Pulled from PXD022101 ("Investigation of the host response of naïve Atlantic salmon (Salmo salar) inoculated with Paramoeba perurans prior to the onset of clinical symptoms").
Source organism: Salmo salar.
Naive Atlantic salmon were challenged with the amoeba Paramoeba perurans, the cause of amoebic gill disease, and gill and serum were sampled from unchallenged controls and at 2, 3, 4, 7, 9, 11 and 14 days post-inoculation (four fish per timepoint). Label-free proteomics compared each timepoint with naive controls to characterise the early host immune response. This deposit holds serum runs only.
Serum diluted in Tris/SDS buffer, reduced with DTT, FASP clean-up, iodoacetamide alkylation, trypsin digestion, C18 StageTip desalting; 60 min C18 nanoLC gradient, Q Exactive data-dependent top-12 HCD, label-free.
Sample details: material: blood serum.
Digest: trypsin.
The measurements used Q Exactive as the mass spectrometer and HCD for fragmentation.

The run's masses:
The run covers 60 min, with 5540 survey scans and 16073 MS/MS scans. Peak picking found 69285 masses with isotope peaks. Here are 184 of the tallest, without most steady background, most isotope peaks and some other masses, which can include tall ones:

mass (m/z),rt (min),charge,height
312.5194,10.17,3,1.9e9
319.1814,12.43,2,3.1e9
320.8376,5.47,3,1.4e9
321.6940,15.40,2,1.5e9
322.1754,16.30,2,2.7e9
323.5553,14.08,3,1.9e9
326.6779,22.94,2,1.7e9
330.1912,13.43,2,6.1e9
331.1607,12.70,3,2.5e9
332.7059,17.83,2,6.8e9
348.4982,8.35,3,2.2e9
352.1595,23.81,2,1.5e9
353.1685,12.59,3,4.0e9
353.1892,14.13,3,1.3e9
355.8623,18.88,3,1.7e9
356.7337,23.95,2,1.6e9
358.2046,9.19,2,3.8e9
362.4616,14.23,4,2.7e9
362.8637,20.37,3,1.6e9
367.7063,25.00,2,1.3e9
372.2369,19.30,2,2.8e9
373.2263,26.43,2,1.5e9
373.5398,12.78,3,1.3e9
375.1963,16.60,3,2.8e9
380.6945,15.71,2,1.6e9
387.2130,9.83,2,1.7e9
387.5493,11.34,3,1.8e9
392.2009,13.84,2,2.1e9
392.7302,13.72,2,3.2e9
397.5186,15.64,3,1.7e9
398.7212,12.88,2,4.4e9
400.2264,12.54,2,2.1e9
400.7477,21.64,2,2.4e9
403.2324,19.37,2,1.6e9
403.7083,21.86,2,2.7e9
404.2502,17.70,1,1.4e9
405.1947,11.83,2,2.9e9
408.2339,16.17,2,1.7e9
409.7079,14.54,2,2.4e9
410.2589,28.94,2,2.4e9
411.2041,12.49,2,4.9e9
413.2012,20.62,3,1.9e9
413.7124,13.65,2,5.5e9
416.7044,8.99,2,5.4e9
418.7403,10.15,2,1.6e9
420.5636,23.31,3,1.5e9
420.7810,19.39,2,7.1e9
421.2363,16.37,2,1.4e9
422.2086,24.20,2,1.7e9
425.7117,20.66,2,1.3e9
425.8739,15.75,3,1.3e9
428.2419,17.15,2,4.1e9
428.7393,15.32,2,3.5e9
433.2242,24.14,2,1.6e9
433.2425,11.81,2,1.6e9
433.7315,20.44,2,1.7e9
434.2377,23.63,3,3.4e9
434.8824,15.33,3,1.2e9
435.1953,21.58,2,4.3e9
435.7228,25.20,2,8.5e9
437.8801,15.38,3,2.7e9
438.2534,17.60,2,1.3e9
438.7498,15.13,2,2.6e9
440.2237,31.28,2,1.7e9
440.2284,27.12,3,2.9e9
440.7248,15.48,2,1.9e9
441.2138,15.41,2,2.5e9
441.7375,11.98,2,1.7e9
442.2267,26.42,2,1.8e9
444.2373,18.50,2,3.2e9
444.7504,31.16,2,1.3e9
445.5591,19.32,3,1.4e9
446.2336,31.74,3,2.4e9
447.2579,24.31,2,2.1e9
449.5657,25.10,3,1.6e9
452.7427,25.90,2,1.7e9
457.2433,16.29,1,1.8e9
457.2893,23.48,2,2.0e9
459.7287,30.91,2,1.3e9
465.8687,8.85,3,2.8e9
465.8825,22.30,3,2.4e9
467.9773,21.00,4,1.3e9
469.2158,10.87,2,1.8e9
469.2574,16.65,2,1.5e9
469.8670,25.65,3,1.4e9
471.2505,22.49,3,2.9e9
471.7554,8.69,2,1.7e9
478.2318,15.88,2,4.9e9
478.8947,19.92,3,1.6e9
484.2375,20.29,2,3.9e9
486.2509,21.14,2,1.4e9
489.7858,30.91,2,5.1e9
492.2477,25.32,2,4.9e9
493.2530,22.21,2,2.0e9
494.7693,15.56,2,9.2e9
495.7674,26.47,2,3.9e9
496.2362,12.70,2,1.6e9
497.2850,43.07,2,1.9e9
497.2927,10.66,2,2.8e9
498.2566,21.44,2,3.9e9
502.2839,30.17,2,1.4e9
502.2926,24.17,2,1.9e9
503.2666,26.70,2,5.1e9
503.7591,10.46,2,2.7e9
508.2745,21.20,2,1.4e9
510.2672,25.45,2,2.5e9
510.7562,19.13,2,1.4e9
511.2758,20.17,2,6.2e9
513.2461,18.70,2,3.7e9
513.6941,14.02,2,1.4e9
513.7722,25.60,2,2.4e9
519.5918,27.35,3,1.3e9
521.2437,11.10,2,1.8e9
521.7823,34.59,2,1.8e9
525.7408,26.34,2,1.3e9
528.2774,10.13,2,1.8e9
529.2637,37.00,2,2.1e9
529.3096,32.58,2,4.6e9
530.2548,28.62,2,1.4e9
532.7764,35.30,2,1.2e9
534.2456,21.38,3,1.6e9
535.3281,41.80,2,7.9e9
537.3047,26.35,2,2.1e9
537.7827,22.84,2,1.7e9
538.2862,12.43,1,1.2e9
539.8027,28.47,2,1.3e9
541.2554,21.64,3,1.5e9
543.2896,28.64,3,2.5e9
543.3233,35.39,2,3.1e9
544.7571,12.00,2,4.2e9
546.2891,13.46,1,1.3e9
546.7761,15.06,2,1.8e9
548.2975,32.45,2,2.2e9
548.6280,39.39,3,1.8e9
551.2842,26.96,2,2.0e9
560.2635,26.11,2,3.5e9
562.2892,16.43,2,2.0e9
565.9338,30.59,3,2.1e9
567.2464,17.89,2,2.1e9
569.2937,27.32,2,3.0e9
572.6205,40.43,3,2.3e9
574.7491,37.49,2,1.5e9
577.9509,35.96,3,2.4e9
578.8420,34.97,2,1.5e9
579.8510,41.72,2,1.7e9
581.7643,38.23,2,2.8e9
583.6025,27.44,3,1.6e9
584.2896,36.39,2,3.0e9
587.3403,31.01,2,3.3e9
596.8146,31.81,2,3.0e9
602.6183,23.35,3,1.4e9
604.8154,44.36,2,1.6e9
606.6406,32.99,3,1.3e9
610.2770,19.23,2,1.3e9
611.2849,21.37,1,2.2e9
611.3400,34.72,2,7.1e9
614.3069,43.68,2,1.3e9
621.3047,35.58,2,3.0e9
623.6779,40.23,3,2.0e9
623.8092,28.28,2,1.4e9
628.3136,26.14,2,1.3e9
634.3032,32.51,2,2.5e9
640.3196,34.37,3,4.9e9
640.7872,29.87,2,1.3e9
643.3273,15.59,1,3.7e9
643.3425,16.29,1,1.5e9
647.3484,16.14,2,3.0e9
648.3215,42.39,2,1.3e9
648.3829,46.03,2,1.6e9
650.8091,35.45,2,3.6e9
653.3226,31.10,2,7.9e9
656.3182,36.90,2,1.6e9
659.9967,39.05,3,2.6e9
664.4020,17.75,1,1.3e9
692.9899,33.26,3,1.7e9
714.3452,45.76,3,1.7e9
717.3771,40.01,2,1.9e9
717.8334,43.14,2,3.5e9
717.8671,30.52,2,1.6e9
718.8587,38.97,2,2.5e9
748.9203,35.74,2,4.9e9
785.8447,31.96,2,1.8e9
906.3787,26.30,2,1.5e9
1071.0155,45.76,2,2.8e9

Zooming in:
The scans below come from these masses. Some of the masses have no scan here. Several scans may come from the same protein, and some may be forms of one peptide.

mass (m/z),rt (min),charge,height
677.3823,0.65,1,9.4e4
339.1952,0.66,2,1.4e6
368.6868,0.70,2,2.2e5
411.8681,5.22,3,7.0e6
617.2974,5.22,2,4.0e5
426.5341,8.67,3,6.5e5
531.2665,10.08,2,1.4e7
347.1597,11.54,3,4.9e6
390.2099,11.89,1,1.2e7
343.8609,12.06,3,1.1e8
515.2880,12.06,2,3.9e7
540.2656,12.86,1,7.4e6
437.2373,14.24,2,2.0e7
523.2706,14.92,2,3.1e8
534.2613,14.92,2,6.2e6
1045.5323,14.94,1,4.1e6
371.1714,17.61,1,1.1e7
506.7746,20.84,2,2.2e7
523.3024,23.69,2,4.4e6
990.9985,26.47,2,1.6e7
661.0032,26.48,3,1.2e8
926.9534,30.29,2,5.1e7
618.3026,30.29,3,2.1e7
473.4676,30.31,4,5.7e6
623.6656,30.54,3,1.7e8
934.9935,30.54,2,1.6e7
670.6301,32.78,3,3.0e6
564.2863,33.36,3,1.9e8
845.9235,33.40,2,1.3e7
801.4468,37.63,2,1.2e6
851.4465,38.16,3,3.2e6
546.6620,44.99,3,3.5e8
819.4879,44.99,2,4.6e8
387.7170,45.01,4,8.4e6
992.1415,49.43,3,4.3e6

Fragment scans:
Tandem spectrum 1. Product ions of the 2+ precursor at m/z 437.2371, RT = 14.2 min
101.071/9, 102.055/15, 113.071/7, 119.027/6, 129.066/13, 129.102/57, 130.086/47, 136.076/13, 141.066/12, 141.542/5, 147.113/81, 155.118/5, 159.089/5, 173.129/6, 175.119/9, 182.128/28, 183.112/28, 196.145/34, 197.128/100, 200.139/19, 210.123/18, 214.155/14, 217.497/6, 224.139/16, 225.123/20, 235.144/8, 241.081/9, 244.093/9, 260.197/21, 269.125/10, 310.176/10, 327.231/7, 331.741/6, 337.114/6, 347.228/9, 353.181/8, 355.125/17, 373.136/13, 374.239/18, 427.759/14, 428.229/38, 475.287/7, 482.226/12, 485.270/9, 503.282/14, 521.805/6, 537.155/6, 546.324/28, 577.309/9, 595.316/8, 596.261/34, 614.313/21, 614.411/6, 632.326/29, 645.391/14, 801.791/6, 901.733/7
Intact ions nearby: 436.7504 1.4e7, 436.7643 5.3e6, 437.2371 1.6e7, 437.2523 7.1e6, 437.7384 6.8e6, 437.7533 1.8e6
Matched peaks: 147.113 y1 +K, 260.197 y2 +I, 374.239 y3 +N, 503.282 y4 +E, 632.326 y5 +E, 129.102 y1-H2O, 130.086 y1-NH3, 485.270 y4-H2O, 614.313 y5-H2O, 224.139 b2-H2O, 225.123 b2-NH3, 353.181 b3-H2O, 482.226 b4-H2O, 596.261 b5-H2O, 101.071 a1, 214.155 a2, 428.229 precursor-H2O²⁺, 355.125 internal-EEN-H2O, 373.136 internal-EEN, 102.055 imm. E
Candidate peptides:
* QLEENIK (almost certain)
Looks chimeric with: QVVAQSLK, 2+, precursor 436.76. Ions: 347.228 y3, 475.287 y4, 546.324 y5, 645.391 y6

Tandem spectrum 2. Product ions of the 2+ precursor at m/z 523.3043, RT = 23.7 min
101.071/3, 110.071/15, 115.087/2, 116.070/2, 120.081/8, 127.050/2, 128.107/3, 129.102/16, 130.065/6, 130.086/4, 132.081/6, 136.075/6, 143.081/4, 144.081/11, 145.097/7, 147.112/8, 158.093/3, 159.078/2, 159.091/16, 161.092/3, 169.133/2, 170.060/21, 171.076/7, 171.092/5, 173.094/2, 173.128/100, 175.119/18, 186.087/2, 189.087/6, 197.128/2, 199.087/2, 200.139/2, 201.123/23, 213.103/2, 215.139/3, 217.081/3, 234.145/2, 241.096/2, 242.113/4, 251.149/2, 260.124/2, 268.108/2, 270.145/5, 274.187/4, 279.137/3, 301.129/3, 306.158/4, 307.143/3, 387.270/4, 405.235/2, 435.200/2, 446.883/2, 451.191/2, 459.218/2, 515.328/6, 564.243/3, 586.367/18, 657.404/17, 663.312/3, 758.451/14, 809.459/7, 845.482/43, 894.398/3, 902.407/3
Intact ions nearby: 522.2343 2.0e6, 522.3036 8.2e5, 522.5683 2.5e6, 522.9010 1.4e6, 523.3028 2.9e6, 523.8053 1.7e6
Matched peaks: 175.119 y1 +R, 274.187 y2 +V, 387.270 y3 +I, 515.328 y4 +Q, 586.367 y5 +A, 657.404 y6 +A, 758.451 y7 +T, 845.482 y8 +S, 201.123 b2 +SL, 158.093 y1-NH3, 270.145 b3-H2O, 173.128 a2, 115.087 internal-AA-CO, 143.081 internal-AA, 161.092 internal-ST-CO, 171.076 internal-ST-H2O, 189.087 internal-ST, 242.113 internal-STA-H2O, 260.124 internal-STA, 101.071 imm. Q
Candidate peptides:
* SLSTAAQIVR (almost certain)

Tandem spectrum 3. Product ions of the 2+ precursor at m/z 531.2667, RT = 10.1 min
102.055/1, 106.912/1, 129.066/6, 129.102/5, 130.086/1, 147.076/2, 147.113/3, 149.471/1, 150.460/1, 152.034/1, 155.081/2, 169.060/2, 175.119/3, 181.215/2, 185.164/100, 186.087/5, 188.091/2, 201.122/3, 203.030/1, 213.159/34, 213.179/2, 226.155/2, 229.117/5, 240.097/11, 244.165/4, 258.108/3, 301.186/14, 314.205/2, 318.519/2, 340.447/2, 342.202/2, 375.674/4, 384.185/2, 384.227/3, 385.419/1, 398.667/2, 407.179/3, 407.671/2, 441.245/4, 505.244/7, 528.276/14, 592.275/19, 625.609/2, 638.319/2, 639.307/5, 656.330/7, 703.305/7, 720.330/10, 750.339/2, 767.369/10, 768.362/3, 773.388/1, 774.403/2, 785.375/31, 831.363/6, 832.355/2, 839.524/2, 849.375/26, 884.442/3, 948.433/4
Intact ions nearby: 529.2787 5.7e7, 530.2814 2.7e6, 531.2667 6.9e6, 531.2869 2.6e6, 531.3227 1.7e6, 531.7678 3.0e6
Matched peaks: 147.113 y1 +K, 244.165 y2 +P, 301.186 y3 +G, 505.244 y5 +GM[Oxidation], 592.275 y6 +S, 720.330 y7 +Q, 849.375 y8 +E, 213.159 b2 +LV, 342.202 b3 +E, 129.102 y1-H2O, 130.086 y1-NH3, 226.155 y2-H2O, 441.245 y5-CH4SO, 528.276 y6-CH4SO, 656.330 y7-CH4SO, 703.305 y7-NH3, 785.375 y8-CH4SO, 831.363 y8-H2O, 832.355 y8-NH3, 884.442 y9-CH4SO, 185.164 a2, 314.205 a3, 155.081 internal-GP, 201.122 internal-VE-CO, 229.117 internal-VE, 240.097 internal-EQ-H2O, 258.108 internal-EQ, 102.055 imm. E
Candidate peptides:
* LVEQSGM[Oxidation]GPK (almost certain)

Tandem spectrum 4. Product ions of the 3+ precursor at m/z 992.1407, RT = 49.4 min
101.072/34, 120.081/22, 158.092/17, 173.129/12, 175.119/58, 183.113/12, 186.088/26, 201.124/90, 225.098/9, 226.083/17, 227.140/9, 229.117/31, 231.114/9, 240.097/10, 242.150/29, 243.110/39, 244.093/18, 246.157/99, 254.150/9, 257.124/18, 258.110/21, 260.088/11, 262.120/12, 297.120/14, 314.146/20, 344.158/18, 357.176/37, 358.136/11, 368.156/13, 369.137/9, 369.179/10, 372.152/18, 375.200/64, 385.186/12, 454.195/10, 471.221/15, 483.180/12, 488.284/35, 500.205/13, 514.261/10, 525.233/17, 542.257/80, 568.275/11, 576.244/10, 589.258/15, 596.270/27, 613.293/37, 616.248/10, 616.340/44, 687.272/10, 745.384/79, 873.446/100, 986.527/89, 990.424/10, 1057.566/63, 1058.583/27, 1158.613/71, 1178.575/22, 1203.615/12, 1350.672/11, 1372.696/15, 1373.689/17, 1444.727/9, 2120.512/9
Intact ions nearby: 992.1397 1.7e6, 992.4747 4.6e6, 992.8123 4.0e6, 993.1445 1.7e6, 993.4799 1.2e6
Matched peaks: 175.119 y1 +R, 246.157 y2 +A, 375.200 y3 +E, 488.284 y4 +L, 616.340 y5 +Q, 745.384 y6 +E, 873.446 y7 +Q, 986.527 y8 +L, 1057.566 y9 +A, 1158.613 y10 +T, 1372.696 y12 +DV, 229.117 b2 +DI, 357.176 b3 +Q, 471.221 b4 +N, 542.257 b5 +A, 613.293 b6 +A, 158.092 y1-NH3, 454.195 b4-NH3, 525.233 b5-NH3, 596.270 b6-NH3, 201.124 a2, 514.261 a5, 186.088 internal-NA, 226.083 internal-NE-H2O, 240.097 internal-QE-H2O, 242.150 internal-IQ, 243.110 internal-QN, 244.093 internal-NE, 257.124 internal-QQ, 258.110 internal-QE, 262.120 internal-FN, 314.146 internal-QNA, 344.158 internal-SQQ, 358.136 internal-NEN, 372.152 internal-NAAD, 385.186 internal-QNAA, 101.072 imm. Q, 120.081 imm. F, 1373.689 y12 M+1
Candidate peptides:
* DIQNAASQQFNENAADVTALQEQLEAR (almost certain)

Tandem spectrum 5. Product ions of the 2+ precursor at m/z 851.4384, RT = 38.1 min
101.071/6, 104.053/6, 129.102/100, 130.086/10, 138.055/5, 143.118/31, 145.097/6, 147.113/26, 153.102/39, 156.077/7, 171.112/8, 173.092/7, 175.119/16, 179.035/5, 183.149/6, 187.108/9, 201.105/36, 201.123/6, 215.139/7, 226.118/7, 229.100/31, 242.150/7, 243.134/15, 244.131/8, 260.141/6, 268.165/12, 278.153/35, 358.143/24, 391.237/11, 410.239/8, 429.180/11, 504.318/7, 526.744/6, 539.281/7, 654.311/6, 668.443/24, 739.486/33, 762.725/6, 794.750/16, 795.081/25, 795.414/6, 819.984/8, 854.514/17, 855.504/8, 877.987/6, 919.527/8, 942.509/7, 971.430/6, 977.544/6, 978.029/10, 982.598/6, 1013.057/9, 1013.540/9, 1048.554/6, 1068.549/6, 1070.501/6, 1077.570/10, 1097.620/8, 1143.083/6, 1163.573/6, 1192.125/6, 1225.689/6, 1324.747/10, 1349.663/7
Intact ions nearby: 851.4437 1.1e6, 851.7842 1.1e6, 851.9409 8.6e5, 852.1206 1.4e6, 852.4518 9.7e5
Matched peaks: 147.113 y1 +K, 278.153 y2 +M, 391.237 y3 +I, 504.318 y4 +L, 919.527 y8, 1349.663 y12, 410.239 b4, 539.281 b5 +E, 654.311 b6 +D, 971.430 b9 +ETS, 1070.501 b10 +V, 129.102 y1-H2O, 130.086 y1-NH3, 260.141 y2-H2O, 526.744 b10-H2O²⁺, 101.071 imm. Q, 104.053 imm. M
Candidate peptides:
* [Gln->pyro-Glu]-QLKGEDETSVQLIMK (almost certain)
Looks chimeric with: GLPMEAAEDKSVVQDKDAPLAVLR, 3+, precursor 851.45. Ions: 171.112 b2, 175.119 y1, 268.165 b3, 668.443 y6, 739.486 y7, 854.514 y8, 982.598 y9, 1225.689 y11, 1324.747 y12

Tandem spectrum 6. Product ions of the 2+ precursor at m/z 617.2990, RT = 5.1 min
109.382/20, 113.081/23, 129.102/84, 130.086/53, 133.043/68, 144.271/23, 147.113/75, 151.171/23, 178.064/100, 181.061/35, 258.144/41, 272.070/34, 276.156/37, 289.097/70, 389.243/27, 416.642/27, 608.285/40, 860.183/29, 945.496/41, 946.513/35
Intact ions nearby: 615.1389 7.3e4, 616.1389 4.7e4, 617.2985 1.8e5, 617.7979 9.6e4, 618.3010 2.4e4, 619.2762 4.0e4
Matched peaks: 147.113 y1 +K, 276.156 y2 +E, 389.243 y3 +L, 945.496 y8, 289.097 b2 +C[Carbamidomethyl]Q, 129.102 y1-H2O, 130.086 y1-NH3, 258.144 y2-H2O, 272.070 b2-NH3, 133.043 a1
Candidate peptides:
* C[Carbamidomethyl]QAQNKDLEK (highly likely)

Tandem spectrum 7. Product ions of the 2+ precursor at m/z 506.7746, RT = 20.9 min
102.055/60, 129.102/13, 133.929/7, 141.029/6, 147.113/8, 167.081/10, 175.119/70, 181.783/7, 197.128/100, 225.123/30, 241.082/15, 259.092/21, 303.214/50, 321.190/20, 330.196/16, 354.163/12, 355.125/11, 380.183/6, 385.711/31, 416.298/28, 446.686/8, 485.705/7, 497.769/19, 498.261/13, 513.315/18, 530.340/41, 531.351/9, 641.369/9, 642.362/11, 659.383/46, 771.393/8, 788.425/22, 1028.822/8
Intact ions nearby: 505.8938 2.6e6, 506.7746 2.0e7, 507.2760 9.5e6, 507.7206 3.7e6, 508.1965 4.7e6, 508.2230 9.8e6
Matched peaks: 175.119 y1 +R, 303.214 y2 +K, 416.298 y3 +I, 530.340 y4 +N, 659.383 y5 +E, 330.196 y5²⁺, 788.425 y6 +E, 225.123 b2 +[Gln->pyro-Glu]-QL, 354.163 b3 +E, 513.315 y4-NH3, 641.369 y5-H2O, 642.362 y5-NH3, 321.190 y5-H2O²⁺, 771.393 y6-NH3, 385.711 y6-H2O²⁺, 197.128 a2, 497.769 precursor-H2O²⁺, 498.261 precursor-NH3²⁺, 241.082 internal-EE-H2O, 259.092 internal-EE, 102.055 imm. E
Candidate peptides:
* [Gln->pyro-Glu]-QLEENIKR (almost certain)

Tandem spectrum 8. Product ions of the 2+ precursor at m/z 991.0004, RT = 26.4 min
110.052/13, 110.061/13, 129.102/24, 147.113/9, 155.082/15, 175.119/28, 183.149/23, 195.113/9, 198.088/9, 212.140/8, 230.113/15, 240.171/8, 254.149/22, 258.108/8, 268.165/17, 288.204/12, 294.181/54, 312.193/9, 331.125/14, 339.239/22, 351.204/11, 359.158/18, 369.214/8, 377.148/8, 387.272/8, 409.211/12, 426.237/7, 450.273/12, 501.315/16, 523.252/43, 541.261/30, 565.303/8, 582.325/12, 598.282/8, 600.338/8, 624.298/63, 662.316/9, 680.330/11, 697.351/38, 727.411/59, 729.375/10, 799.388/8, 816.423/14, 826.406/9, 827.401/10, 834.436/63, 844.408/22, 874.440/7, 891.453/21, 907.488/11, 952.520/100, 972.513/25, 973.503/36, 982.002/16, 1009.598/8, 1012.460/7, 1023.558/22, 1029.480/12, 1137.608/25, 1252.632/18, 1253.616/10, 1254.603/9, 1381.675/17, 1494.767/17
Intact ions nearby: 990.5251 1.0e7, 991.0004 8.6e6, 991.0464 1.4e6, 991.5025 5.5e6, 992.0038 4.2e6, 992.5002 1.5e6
Matched peaks: 175.119 y1 +R, 288.204 y2 +L, 387.272 y3 +V, 501.315 y4 +N, 727.411 y6 +PE, 952.520 y8 +PQ, 1023.558 y9 +A, 1137.608 y10 +N, 1252.632 y11 +D, 1381.675 y12 +E, 1494.767 y13 +L, 600.338 b5, 729.375 b6 +E, 844.408 b7 +D, 1029.480 b9 +NA, 1254.603 b11 +PQ, 212.140 b2-H2O, 582.325 b5-H2O, 826.406 b7-H2O, 1012.460 b9-NH3, 982.002 precursor-H2O²⁺, 359.158 internal-TQE
Candidate peptides:
* KTQELEDNAPQPENVLR (almost certain)

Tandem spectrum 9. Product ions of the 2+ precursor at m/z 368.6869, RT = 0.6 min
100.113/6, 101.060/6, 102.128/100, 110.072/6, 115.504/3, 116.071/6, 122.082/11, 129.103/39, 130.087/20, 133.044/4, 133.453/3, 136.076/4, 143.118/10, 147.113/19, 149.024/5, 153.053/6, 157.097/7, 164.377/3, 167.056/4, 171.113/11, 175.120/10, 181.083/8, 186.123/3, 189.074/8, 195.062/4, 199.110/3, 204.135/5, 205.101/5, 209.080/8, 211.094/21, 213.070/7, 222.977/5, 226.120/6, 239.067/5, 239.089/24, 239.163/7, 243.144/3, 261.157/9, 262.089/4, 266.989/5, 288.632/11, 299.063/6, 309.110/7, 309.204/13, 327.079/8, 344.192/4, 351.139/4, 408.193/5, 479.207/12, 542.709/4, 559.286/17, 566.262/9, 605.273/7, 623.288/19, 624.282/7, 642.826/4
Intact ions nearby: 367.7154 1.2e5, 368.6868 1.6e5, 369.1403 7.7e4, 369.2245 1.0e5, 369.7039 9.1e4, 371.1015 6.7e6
Matched peaks: 147.113 y1 +K, 261.157 y2 +N, 408.193 y3 +M[Oxidation], 566.262 y5 +SA, 623.288 y6 +G, 171.113 b2 +LG, 129.103 y1-H2O, 130.087 y1-NH3, 243.144 y2-H2O, 344.192 y3-CH4SO, 559.286 y6-CH4SO, 605.273 y6-H2O, 143.118 a2
Candidate peptides:
* LGSAM[Oxidation]NK (almost certain)

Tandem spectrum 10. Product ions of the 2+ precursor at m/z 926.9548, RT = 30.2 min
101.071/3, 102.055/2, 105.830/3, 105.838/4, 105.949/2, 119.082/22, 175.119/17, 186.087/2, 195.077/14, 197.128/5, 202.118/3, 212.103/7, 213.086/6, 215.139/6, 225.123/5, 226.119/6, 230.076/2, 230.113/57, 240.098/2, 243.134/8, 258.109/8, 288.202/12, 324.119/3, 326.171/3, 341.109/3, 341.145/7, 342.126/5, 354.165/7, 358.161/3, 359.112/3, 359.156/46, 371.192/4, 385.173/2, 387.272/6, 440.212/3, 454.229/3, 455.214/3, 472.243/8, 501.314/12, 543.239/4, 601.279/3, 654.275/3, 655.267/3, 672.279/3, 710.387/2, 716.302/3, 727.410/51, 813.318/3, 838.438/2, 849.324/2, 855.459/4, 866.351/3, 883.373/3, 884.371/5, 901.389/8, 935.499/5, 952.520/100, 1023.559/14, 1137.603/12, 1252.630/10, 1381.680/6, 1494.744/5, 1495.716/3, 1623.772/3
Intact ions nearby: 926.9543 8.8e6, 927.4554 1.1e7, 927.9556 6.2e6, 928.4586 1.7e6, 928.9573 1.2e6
Against scan 8, this peptide measures about 128.09 Da lighter. The peaks in common include scan 8's y4, y6, y8, y9, y10, y11, y12 and y13. Moved by the same mass: that scan's b5 to 472.243 (b4 here), b6 to 601.279 (b5 here), b7 to 716.302 (b6 here), b9 to 901.389 (b8 here).
Matched peaks: 175.119 y1 +R, 288.202 y2 +L, 387.272 y3 +V, 501.314 y4 +N, 727.410 y6 +PE, 855.459 y7 +Q, 952.520 y8 +P, 1023.559 y9 +A, 1137.603 y10 +N, 1252.630 y11 +D, 1381.680 y12 +E, 1494.744 y13 +L, 230.113 b2 +TQ, 359.156 b3 +E, 472.243 b4 +L, 601.279 b5 +E, 716.302 b6 +D, 901.389 b8 +NA, 710.387 y6-NH3, 838.438 y7-NH3, 935.499 y8-NH3, 212.103 b2-H2O, 213.086 b2-NH3, 341.145 b3-H2O, 342.126 b3-NH3, 454.229 b4-H2O, 455.214 b4-NH3, 813.318 b7-NH3, 883.373 b8-H2O, 884.371 b8-NH3, 202.118 a2, 186.087 internal-NA, 215.139 internal-EL-CO, 225.123 internal-EL-H2O, 226.119 internal-PQ, 230.076 internal-DN, 240.098 internal-QE-H2O, 243.134 internal-EL, 258.109 internal-QE, 358.161 internal-LED, 371.192 internal-QEL, 440.212 internal-PENV, 101.071 imm. Q, 102.055 imm. E
Candidate peptides:
* TQELEDNAPQPENVLR (almost certain)

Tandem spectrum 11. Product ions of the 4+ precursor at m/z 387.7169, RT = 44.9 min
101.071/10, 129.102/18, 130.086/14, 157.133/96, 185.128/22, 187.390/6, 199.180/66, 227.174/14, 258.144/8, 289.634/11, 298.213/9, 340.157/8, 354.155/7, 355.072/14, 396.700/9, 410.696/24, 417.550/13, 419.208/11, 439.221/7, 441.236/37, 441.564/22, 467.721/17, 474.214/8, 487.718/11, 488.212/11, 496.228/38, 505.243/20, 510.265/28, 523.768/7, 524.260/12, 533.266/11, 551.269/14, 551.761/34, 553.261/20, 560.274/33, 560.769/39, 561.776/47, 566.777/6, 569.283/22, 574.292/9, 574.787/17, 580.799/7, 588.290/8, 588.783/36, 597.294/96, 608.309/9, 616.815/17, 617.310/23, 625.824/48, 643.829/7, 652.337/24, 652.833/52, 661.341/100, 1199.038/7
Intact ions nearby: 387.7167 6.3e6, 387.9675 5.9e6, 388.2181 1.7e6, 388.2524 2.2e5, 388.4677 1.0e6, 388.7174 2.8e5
Matched peaks: 569.283 y9²⁺, 625.824 y10²⁺ +I, 661.341 y11²⁺ +A, 227.174 b2 +II, 298.213 b3 +A, 129.102 y1-H2O, 130.086 y1-NH3, 258.144 y2-NH3, 439.221 y7-H2O²⁺, 560.274 y9-H2O²⁺, 560.769 y9-NH3²⁺, 616.815 y10-H2O²⁺, 617.310 y10-NH3²⁺, 652.337 y11-H2O²⁺, 652.833 y11-NH3²⁺, 199.180 a2, 101.071 imm. Q
Candidate peptides:
* IIAIQNEILNLQK with a calcium ion in place of two protons (+37.947 Da) (unlocalised) (less likely)

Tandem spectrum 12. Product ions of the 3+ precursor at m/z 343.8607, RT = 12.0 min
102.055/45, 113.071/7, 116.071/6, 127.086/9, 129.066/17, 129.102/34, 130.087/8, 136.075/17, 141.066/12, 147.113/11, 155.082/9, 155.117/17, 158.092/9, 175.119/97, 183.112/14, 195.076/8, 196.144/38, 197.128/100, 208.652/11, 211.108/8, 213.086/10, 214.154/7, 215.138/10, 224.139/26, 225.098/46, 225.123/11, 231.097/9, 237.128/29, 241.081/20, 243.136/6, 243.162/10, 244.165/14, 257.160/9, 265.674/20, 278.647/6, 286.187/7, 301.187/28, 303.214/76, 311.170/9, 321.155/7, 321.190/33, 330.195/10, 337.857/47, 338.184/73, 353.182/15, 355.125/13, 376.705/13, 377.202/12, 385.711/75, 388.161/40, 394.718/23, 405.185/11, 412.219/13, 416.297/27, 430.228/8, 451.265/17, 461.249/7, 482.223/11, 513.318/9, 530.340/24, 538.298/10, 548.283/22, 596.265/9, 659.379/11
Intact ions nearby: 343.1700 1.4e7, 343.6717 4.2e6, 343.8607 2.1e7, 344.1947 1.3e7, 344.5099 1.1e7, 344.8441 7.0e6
Compared with scan 7, this peptide measures about 17.03 Da heavier. Recurring here: scan 7's y1, y2, y3, y4, y5 and y5²⁺.
Matched peaks: 175.119 y1 +R, 303.214 y2 +K, 416.297 y3 +I, 208.652 y3²⁺, 530.340 y4 +N, 265.674 y4²⁺, 659.379 y5 +E, 330.195 y5²⁺, 394.718 y6²⁺ +E, 158.092 y1-NH3, 286.187 y2-NH3, 513.318 y4-NH3, 257.160 y4-NH3²⁺, 321.190 y5-H2O²⁺, 385.711 y6-H2O²⁺, 224.139 b2-H2O, 225.123 b2-NH3, 353.182 b3-H2O, 482.223 b4-H2O, 596.265 b5-H2O, 214.154 a2, 337.857 precursor-H2O³⁺, 338.184 precursor-NH3³⁺, 102.055 imm. E
Candidate peptides:
* QLEENIKR (almost certain)

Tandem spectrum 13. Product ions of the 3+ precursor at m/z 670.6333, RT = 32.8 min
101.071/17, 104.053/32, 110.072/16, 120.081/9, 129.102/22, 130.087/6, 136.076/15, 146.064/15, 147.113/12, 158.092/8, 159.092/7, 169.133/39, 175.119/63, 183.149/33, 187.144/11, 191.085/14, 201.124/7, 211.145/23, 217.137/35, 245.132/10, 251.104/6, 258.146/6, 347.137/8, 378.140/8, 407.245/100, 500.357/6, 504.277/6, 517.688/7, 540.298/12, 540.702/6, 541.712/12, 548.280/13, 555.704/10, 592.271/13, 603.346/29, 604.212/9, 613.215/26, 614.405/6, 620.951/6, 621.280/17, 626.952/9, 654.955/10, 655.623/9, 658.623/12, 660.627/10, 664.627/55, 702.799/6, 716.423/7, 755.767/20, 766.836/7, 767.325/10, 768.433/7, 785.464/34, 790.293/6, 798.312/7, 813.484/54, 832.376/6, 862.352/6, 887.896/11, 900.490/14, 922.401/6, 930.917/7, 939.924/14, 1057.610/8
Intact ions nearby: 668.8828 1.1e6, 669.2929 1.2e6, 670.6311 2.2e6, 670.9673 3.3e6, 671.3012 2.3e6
Matched peaks: 175.119 y1 +R, 500.357 y4 +LVL, 614.405 y5 +N, 785.464 y7 +NG, 900.490 y8 +D, 832.376 y14²⁺, 939.924 y16²⁺ +SQ, 626.952 y16³⁺, 347.137 b3 +MSQ, 555.704 b9²⁺, 613.215 b10²⁺ +D, 755.767 b13²⁺ +NGN, 158.092 y1-NH3, 768.433 y7-NH3, 766.836 y13-H2O²⁺, 767.325 y13-NH3²⁺, 887.896 y15-NH3²⁺, 930.917 y16-H2O²⁺, 604.212 b10-H2O²⁺, 191.085 a2, 664.627 precursor-H2O³⁺, 101.071 imm. Q, 104.053 imm. M, 110.072 imm. H
Candidate peptides:
* MSQLEQMSHDNGNLVLR with a calcium ion in place of two protons (+37.947 Da) (unlocalised) (about even)

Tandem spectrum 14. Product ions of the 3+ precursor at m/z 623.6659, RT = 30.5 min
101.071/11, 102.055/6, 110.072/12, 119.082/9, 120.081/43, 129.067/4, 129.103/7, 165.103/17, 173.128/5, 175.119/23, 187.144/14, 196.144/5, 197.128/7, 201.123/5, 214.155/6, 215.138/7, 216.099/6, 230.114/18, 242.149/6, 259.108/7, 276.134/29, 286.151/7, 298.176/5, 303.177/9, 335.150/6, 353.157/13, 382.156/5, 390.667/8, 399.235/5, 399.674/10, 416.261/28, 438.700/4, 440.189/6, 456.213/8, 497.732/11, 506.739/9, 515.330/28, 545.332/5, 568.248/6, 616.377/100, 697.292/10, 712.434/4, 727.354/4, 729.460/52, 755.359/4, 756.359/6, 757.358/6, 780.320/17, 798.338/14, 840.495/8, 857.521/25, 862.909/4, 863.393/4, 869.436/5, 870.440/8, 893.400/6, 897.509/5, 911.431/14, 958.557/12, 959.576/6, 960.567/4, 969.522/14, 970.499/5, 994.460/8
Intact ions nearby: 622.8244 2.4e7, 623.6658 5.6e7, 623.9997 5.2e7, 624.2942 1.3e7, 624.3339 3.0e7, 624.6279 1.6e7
Matched peaks: 175.119 y1 +R, 303.177 y2 +Q, 416.261 y3 +L, 515.330 y4 +V, 616.377 y5 +T, 729.460 y6 +I, 857.521 y7 +Q, 216.099 b2 +TN, 353.157 b3 +H, 440.189 b4 +S, 568.248 b5 +Q, 697.292 b6 +E, 798.338 b7 +T, 399.674 b7²⁺, 456.213 b8²⁺ +L, 506.739 b9²⁺ +T, 286.151 y2-NH3, 399.235 y3-NH3, 712.434 y6-NH3, 840.495 y7-NH3, 335.150 b3-H2O, 780.320 b7-H2O, 390.667 b7-H2O²⁺, 994.460 b9-H2O, 497.732 b9-H2O²⁺, 173.128 internal-TV-CO, 187.144 internal-TL-CO, 197.128 internal-TL-H2O, 201.123 internal-TV, 214.155 internal-QI-CO, 215.138 internal-TL, 230.114 internal-TQ, 242.149 internal-QI, 101.071 imm. Q, 102.055 imm. E, 110.072 imm. H
Candidate peptides:
* TNHSQETLTQITVLQR (almost certain)

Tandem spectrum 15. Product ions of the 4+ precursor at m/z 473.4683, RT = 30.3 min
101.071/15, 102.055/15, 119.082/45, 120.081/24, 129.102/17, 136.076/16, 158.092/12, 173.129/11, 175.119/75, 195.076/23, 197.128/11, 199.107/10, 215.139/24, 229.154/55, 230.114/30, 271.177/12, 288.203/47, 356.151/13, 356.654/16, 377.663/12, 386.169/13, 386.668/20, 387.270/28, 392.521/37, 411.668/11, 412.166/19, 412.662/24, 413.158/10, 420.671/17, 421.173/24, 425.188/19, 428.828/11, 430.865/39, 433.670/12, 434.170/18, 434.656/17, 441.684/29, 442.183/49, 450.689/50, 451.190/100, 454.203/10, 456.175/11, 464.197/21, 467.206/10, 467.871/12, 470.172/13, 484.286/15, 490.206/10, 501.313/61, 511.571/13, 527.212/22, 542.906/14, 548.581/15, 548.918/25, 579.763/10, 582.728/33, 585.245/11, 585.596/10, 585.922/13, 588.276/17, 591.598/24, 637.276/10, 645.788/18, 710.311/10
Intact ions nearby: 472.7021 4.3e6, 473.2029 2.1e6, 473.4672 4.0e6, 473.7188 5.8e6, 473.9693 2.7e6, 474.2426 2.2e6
Matched peaks: 175.119 y1 +R, 288.203 y2 +L, 387.270 y3 +V, 501.313 y4 +N, 645.788 y11²⁺, 710.311 y12²⁺ +E, 230.114 b2 +TQ, 158.092 y1-NH3, 271.177 y2-NH3, 484.286 y4-NH3, 637.276 y11-NH3²⁺, 101.071 imm. Q, 102.055 imm. E
Candidate peptides:
* TQELEDNAPQPENVLR, carrying a calcium ion in place of two protons (+37.947 Da) at an undetermined site (about even)

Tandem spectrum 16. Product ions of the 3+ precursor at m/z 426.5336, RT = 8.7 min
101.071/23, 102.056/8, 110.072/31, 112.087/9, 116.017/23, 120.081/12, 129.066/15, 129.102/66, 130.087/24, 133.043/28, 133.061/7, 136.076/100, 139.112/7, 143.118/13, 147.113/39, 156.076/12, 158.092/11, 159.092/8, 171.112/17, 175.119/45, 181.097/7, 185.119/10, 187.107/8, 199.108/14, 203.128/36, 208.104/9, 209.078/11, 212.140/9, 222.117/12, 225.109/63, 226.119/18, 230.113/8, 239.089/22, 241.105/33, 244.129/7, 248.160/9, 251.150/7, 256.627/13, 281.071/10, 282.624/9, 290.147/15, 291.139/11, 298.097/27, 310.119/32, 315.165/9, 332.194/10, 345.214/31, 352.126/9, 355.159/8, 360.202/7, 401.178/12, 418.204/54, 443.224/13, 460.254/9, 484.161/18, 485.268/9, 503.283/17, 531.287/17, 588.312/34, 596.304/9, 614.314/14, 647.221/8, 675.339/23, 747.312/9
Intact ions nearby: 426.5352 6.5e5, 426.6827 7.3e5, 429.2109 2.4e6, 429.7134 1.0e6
Matched peaks: 175.119 y1 +R, 290.147 y2 +D, 418.204 y3 +Q, 531.287 y4 +L, 588.312 y5 +G, 675.339 y6 +S, 244.129 b2 +KD, 315.165 b3 +A, 443.224 b4 +Q, 222.117 b4²⁺, 747.312 b7 +C[Carbamidomethyl]SG, 158.092 y1-NH3, 401.178 y3-NH3, 226.119 b2-H2O, 101.071 imm. Q, 112.087 imm. R-NH3, 133.043 imm. C(cam)
Candidate peptides:
* KDAQC[Carbamidomethyl]SGLQDR (almost certain)

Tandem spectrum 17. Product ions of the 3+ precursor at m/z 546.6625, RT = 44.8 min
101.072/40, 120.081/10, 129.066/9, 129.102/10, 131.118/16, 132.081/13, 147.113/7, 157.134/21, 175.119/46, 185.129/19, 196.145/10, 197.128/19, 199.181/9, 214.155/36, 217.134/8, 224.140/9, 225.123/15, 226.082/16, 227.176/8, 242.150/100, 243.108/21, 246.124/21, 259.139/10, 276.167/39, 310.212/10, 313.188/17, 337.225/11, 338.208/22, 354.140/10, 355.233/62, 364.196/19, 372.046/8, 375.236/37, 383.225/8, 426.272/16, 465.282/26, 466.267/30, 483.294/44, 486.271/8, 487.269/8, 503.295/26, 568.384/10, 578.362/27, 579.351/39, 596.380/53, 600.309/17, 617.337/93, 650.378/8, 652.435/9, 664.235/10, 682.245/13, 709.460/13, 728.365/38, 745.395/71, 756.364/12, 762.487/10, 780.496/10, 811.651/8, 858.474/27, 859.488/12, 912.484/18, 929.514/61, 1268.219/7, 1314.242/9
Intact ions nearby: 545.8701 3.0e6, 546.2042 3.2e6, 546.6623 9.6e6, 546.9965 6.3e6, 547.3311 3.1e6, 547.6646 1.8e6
Matched peaks: 175.119 y1 +R, 276.167 y2 +T, 375.236 y3 +V, 503.295 y4 +Q, 617.337 y5 +N, 745.395 y6 +Q, 858.474 y7 +L, 929.514 y8 +A, 242.150 b2 +QI, 355.233 b3 +L, 483.294 b4 +Q, 596.380 b5 +I, 709.460 b6 +I, 780.496 b7 +A, 259.139 y2-NH3, 486.271 y4-NH3, 600.309 y5-NH3, 728.365 y6-NH3, 364.196 y6-H2O²⁺, 912.484 y8-NH3, 224.140 b2-H2O, 225.123 b2-NH3, 337.225 b3-H2O, 338.208 b3-NH3, 465.282 b4-H2O, 466.267 b4-NH3, 578.362 b5-H2O, 579.351 b5-NH3, 762.487 b7-H2O, 101.072 a1, 214.155 a2, 568.384 a5, 157.134 internal-IA-CO, 185.129 internal-IA, 199.181 internal-IL-CO, 227.176 internal-IL, 243.108 internal-QN, 313.188 internal-ALQ, 426.272 internal-QIIA
Candidate peptides:
* QILQIIALQNQVTR (almost certain)

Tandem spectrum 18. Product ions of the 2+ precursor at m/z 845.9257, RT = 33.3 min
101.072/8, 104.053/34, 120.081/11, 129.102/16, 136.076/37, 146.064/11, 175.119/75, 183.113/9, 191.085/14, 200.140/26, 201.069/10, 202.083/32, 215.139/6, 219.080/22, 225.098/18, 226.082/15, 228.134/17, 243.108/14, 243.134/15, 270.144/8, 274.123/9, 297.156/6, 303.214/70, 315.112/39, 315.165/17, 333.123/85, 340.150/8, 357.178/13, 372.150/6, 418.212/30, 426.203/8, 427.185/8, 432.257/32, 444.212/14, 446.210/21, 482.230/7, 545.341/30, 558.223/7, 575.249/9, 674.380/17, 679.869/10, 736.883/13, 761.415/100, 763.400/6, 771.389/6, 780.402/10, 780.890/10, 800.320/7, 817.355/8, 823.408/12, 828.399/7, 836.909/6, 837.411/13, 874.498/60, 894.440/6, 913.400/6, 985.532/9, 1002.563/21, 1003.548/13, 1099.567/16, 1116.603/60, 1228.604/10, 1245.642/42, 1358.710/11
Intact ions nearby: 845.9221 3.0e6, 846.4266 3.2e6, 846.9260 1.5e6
Matched peaks: 175.119 y1 +R, 303.214 y2 +K, 432.257 y3 +E, 545.341 y4 +I, 674.380 y5 +E, 761.415 y6 +S, 874.498 y7 +I, 1002.563 y8 +Q, 1116.603 y9 +N, 1245.642 y10 +E, 679.869 y11²⁺ +L, 736.883 y12²⁺ +N, 780.402 y13²⁺ +S, 219.080 b2 +MS, 333.123 b3 +N, 446.210 b4 +L, 575.249 b5 +E, 817.355 b7 +NQ, 985.532 y8-NH3, 1099.567 y9-NH3, 1228.604 y10-NH3, 201.069 b2-H2O, 315.112 b3-H2O, 558.223 b5-NH3, 800.320 b7-NH3, 913.400 b8-NH3, 191.085 a2, 418.212 a4, 837.411 precursor-NH3²⁺, 200.140 internal-NL-CO, 202.083 internal-SN, 215.139 internal-LE-CO, 228.134 internal-NL, 243.108 internal-NQ, 243.134 internal-LE, 297.156 internal-SNL-H2O, 315.165 internal-SNL, 357.178 internal-NLE, 372.150 internal-ENQ, 444.212 internal-SNLE, 101.072 imm. Q, 104.053 imm. M
Candidate peptides:
* MSNLENQISEIEKR (almost certain)

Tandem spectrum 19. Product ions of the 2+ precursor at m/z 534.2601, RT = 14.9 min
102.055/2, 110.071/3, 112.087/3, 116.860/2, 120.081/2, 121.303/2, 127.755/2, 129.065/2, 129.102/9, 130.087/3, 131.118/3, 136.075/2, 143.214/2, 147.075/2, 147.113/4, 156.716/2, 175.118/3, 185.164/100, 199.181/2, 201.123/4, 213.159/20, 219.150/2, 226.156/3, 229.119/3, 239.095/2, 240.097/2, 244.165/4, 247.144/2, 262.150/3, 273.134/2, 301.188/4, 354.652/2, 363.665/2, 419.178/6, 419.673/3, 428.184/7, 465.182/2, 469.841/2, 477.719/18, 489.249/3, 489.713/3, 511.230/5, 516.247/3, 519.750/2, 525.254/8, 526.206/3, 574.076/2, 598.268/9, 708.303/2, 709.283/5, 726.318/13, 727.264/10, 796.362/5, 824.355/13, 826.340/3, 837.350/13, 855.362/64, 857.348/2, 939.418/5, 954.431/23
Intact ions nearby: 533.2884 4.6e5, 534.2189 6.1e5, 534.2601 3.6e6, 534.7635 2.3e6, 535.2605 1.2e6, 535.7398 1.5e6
Matched peaks: no ion series assigned
Candidate peptides: no reliable match

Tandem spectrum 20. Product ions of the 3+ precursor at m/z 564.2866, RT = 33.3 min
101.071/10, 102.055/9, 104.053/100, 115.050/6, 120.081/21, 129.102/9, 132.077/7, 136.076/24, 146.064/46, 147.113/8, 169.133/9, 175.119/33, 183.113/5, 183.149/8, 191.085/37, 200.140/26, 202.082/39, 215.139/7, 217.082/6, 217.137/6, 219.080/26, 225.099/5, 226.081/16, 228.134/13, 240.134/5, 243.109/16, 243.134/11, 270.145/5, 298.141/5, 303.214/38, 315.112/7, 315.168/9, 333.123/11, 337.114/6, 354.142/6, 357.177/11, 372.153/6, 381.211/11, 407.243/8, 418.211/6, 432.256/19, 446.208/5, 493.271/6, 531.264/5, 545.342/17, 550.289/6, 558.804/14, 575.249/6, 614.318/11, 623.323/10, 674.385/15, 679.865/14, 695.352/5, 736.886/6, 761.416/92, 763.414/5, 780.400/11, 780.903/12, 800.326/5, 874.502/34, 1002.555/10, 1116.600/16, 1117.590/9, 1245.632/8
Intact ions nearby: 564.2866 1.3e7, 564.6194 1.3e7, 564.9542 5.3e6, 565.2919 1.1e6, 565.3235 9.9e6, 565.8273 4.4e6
The same neutral mass as scan 18, at another charge and at about the same time. Shared peaks include that scan's y6, y7, y8, y9, y10, y11²⁺, y12²⁺ and y13²⁺.
Matched peaks: 175.119 y1 +R, 303.214 y2 +K, 432.256 y3 +E, 545.342 y4 +I, 674.385 y5 +E, 761.416 y6 +S, 381.211 y6²⁺, 874.502 y7 +I, 1002.555 y8 +Q, 1116.600 y9 +N, 558.804 y9²⁺, 1245.632 y10 +E, 623.323 y10²⁺, 679.865 y11²⁺ +L, 736.886 y12²⁺ +N, 780.400 y13²⁺ +S, 219.080 b2 +MS, 333.123 b3 +N, 446.208 b4 +L, 575.249 b5 +E, 493.271 y8-NH3²⁺, 550.289 y9-NH3²⁺, 614.318 y10-H2O²⁺, 315.112 b3-H2O, 800.326 b7-NH3, 191.085 a2, 418.211 a4, 200.140 internal-NL-CO, 202.082 internal-SN, 215.139 internal-LE-CO, 217.082 internal-SE, 228.134 internal-NL, 243.109 internal-NQ, 243.134 internal-LE, 315.168 internal-SNL, 354.142 internal-ENQ-H2O, 357.177 internal-NLE, 372.153 internal-ENQ, 101.071 imm. Q, 102.055 imm. E, 104.053 imm. M, 780.903 y13²⁺ M+1
Candidate peptides:
* MSNLENQISEIEKR (almost certain)

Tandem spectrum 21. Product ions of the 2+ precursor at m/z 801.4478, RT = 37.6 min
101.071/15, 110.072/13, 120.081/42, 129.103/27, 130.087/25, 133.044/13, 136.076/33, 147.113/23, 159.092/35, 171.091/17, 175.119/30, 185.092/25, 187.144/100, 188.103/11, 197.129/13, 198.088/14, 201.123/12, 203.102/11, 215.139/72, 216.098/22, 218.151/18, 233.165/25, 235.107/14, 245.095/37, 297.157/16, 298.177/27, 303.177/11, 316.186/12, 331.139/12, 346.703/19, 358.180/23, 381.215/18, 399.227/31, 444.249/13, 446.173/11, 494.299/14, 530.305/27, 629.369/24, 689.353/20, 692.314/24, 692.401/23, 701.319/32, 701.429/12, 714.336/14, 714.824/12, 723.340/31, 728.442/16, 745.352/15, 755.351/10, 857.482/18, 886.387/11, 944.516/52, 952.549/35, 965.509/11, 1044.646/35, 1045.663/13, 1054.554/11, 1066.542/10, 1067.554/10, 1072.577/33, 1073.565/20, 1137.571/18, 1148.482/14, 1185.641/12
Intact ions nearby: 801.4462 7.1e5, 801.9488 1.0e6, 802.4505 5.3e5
Matched peaks: 175.119 y1 +R, 303.177 y2 +Q, 530.305 y4 +NL, 629.369 y5 +V, 728.442 y6 +V, 857.482 y7 +E, 944.516 y8 +S, 1185.641 y10 +LQ, 215.139 b2 +TI, 316.186 b3 +T, 1072.577 b10, 1054.554 y9-H2O, 197.129 b2-H2O, 298.177 b3-H2O, 399.227 b4-H2O, 187.144 a2, 101.071 imm. Q
Candidate peptides:
* TITTLQSEVVNLQR (almost certain)

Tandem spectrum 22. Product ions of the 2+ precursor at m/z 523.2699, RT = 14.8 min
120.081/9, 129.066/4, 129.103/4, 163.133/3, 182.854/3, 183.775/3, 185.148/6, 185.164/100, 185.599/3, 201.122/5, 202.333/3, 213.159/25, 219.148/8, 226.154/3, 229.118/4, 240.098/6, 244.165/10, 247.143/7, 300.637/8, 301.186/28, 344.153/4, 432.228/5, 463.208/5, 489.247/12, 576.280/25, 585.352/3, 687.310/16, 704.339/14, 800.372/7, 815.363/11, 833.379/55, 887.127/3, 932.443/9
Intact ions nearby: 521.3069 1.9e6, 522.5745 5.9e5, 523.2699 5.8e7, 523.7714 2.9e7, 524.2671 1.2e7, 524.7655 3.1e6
Compared with scan 3, this peptide measures about 15.99 Da lighter. Recurring here: scan 3's b2, y2 and y3. Moved by the same mass: scan 3's y5 to 489.247, y6 to 576.280, y7 to 704.339, y8 to 833.379.
Matched peaks: 244.165 y2 +PK, 301.186 y3 +G, 432.228 y4 +M, 489.247 y5 +G, 576.280 y6 +S, 704.339 y7 +Q, 833.379 y8 +E, 932.443 y9 +V, 213.159 b2 +LV, 129.103 y1-H2O, 226.154 y2-H2O, 687.310 y7-NH3, 815.363 y8-H2O, 185.164 a2, 201.122 internal-VE-CO, 229.118 internal-VE
Candidate peptides:
* LVEQSGMGPK (almost certain)

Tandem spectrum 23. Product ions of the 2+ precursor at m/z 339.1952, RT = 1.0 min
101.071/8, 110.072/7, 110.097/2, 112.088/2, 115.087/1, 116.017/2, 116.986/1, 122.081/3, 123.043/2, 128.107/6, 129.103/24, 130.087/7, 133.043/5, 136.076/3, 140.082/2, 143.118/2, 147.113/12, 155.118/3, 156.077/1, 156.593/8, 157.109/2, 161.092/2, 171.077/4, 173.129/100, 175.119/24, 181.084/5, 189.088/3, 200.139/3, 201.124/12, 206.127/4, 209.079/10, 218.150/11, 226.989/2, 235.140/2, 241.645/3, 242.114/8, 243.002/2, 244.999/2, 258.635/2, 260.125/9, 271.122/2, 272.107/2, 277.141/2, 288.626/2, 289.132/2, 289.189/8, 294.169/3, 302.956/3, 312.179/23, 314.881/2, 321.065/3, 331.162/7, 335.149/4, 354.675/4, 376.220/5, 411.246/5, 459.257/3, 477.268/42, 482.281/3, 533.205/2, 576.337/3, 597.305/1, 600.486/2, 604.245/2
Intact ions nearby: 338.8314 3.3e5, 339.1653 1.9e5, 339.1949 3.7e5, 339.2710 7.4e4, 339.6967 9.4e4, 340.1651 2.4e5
Matched peaks: 147.113 y1 +K, 218.150 y2 +A, 289.189 y3 +A, 376.220 y4 +S, 477.268 y5 +T, 576.337 y6 +V, 201.124 b2 +TV, 129.103 y1-H2O, 130.087 y1-NH3, 200.139 y2-H2O, 459.257 y5-H2O, 173.129 a2, 161.092 internal-TS-CO, 171.077 internal-TS-H2O, 189.088 internal-TS, 242.114 internal-TSA-H2O, 260.125 internal-TSA, 331.162 internal-TSAA
Candidate peptides:
* TVTSAAK (highly likely)

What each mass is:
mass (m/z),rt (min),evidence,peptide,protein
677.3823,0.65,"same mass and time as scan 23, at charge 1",TVTSAAK,Leucine-rich repeat-containing protein DDB_G0290503 isoform X1 (A0ABM3CUI0)
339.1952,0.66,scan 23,TVTSAAK,Leucine-rich repeat-containing protein DDB_G0290503 isoform X1 (A0ABM3CUI0)
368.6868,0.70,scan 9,LGSAM[Oxidation]NK,Leucine-rich repeat-containing protein DDB_G0290503 isoform X1 (A0ABM3CUI0)
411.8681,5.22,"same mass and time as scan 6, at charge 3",C[Carbamidomethyl]QAQNKDLEK,Leucine-rich repeat-containing protein DDB_G0290503 isoform X1 (A0ABM3CUI0)
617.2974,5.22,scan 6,C[Carbamidomethyl]QAQNKDLEK,Leucine-rich repeat-containing protein DDB_G0290503 isoform X1 (A0ABM3CUI0)
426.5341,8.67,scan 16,KDAQC[Carbamidomethyl]SGLQDR,Leucine-rich repeat-containing protein DDB_G0290503 isoform X1 (A0ABM3CUI0)
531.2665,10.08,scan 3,LVEQSGM[Oxidation]GPK,Leucine-rich repeat-containing protein DDB_G0290503 isoform X1 (A0ABM3CUI0)
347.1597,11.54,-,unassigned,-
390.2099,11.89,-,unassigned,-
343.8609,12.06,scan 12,QLEENIKR,Leucine-rich repeat-containing protein DDB_G0290503 isoform X1 (A0ABM3CUI0)
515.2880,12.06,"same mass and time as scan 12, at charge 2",QLEENIKR,Leucine-rich repeat-containing protein DDB_G0290503 isoform X1 (A0ABM3CUI0)
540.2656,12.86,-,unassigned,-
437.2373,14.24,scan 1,QLEENIK,Leucine-rich repeat-containing protein DDB_G0290503 isoform X1 (A0ABM3CUI0)
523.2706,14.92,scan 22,LVEQSGMGPK,Leucine-rich repeat-containing protein DDB_G0290503 isoform X1 (A0ABM3CUI0)
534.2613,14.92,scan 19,unassigned,-
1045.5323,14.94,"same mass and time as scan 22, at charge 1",LVEQSGMGPK,Leucine-rich repeat-containing protein DDB_G0290503 isoform X1 (A0ABM3CUI0)
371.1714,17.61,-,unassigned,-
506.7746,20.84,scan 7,[Gln->pyro-Glu]-QLEENIKR,Leucine-rich repeat-containing protein DDB_G0290503 isoform X1 (A0ABM3CUI0)
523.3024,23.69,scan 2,SLSTAAQIVR,Leucine-rich repeat-containing protein DDB_G0290503 isoform X1 (A0ABM3CUI0)
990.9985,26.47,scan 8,KTQELEDNAPQPENVLR,Leucine-rich repeat-containing protein DDB_G0290503 isoform X1 (A0ABM3CUI0)
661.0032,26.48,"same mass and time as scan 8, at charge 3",KTQELEDNAPQPENVLR,Leucine-rich repeat-containing protein DDB_G0290503 isoform X1 (A0ABM3CUI0)
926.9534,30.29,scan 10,TQELEDNAPQPENVLR,Leucine-rich repeat-containing protein DDB_G0290503 isoform X1 (A0ABM3CUI0)
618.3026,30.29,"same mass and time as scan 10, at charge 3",TQELEDNAPQPENVLR,Leucine-rich repeat-containing protein DDB_G0290503 isoform X1 (A0ABM3CUI0)
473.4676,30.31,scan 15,TQELEDNAPQPENVLR + a calcium ion in place of two protons (+37.947 Da) (site open) (only a guess),"Leucine-rich repeat-containing protein DDB_G0290503 isoform X1 (A0ABM3CUI0), if the peptide is right"
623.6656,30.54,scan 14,TNHSQETLTQITVLQR,Leucine-rich repeat-containing protein DDB_G0290503 isoform X1 (A0ABM3CUI0)
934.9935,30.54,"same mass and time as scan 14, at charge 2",TNHSQETLTQITVLQR,Leucine-rich repeat-containing protein DDB_G0290503 isoform X1 (A0ABM3CUI0)
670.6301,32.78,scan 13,MSQLEQMSHDNGNLVLR with a calcium ion in place of two protons (+37.947 Da) (unlocalised) (only a guess),"Leucine-rich repeat-containing protein DDB_G0290503 isoform X1 (A0ABM3CUI0), if the peptide is right"
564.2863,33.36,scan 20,MSNLENQISEIEKR,Leucine-rich repeat-containing protein DDB_G0290503 isoform X1 (A0ABM3CUI0)
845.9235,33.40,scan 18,MSNLENQISEIEKR,Leucine-rich repeat-containing protein DDB_G0290503 isoform X1 (A0ABM3CUI0)
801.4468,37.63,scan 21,TITTLQSEVVNLQR,Leucine-rich repeat-containing protein DDB_G0290503 isoform X1 (A0ABM3CUI0)
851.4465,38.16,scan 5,[Gln->pyro-Glu]-QLKGEDETSVQLIMK,Leucine-rich repeat-containing protein DDB_G0290503 isoform X1 (A0ABM3CUI0)
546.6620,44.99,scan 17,QILQIIALQNQVTR,Leucine-rich repeat-containing protein DDB_G0290503 isoform X1 (A0ABM3CUI0)
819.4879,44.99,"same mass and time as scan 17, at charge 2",QILQIIALQNQVTR,Leucine-rich repeat-containing protein DDB_G0290503 isoform X1 (A0ABM3CUI0)
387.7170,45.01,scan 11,"IIAIQNEILNLQK and a calcium ion in place of two protons (+37.947 Da), position not fixed by the fragments (only a guess)","Leucine-rich repeat-containing protein DDB_G0290503 isoform X1 (A0ABM3CUI0), if the peptide is right"
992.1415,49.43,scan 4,DIQNAASQQFNENAADVTALQEQLEAR,Leucine-rich repeat-containing protein DDB_G0290503 isoform X1 (A0ABM3CUI0)

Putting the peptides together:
- Scans 1, 2, 3, 4, 5, 6, 7, 8, 9, 10, 12, 14, 16, 17, 18, 20, 21, 22 and 23: 16 peptides of Leucine-rich repeat-containing protein DDB_G0290503 isoform X1 (LOC106569441, A0ABM3CUI0). These scans cover residues 236-251, 380-394, 597-610, 616-625, 640-663, 689-696, 720-746, 753-762, 767-777, 785-791, 820-826, 844-860 and 908-921 of its 2322 residues. Scans 11, 13 and 15 may belong here too.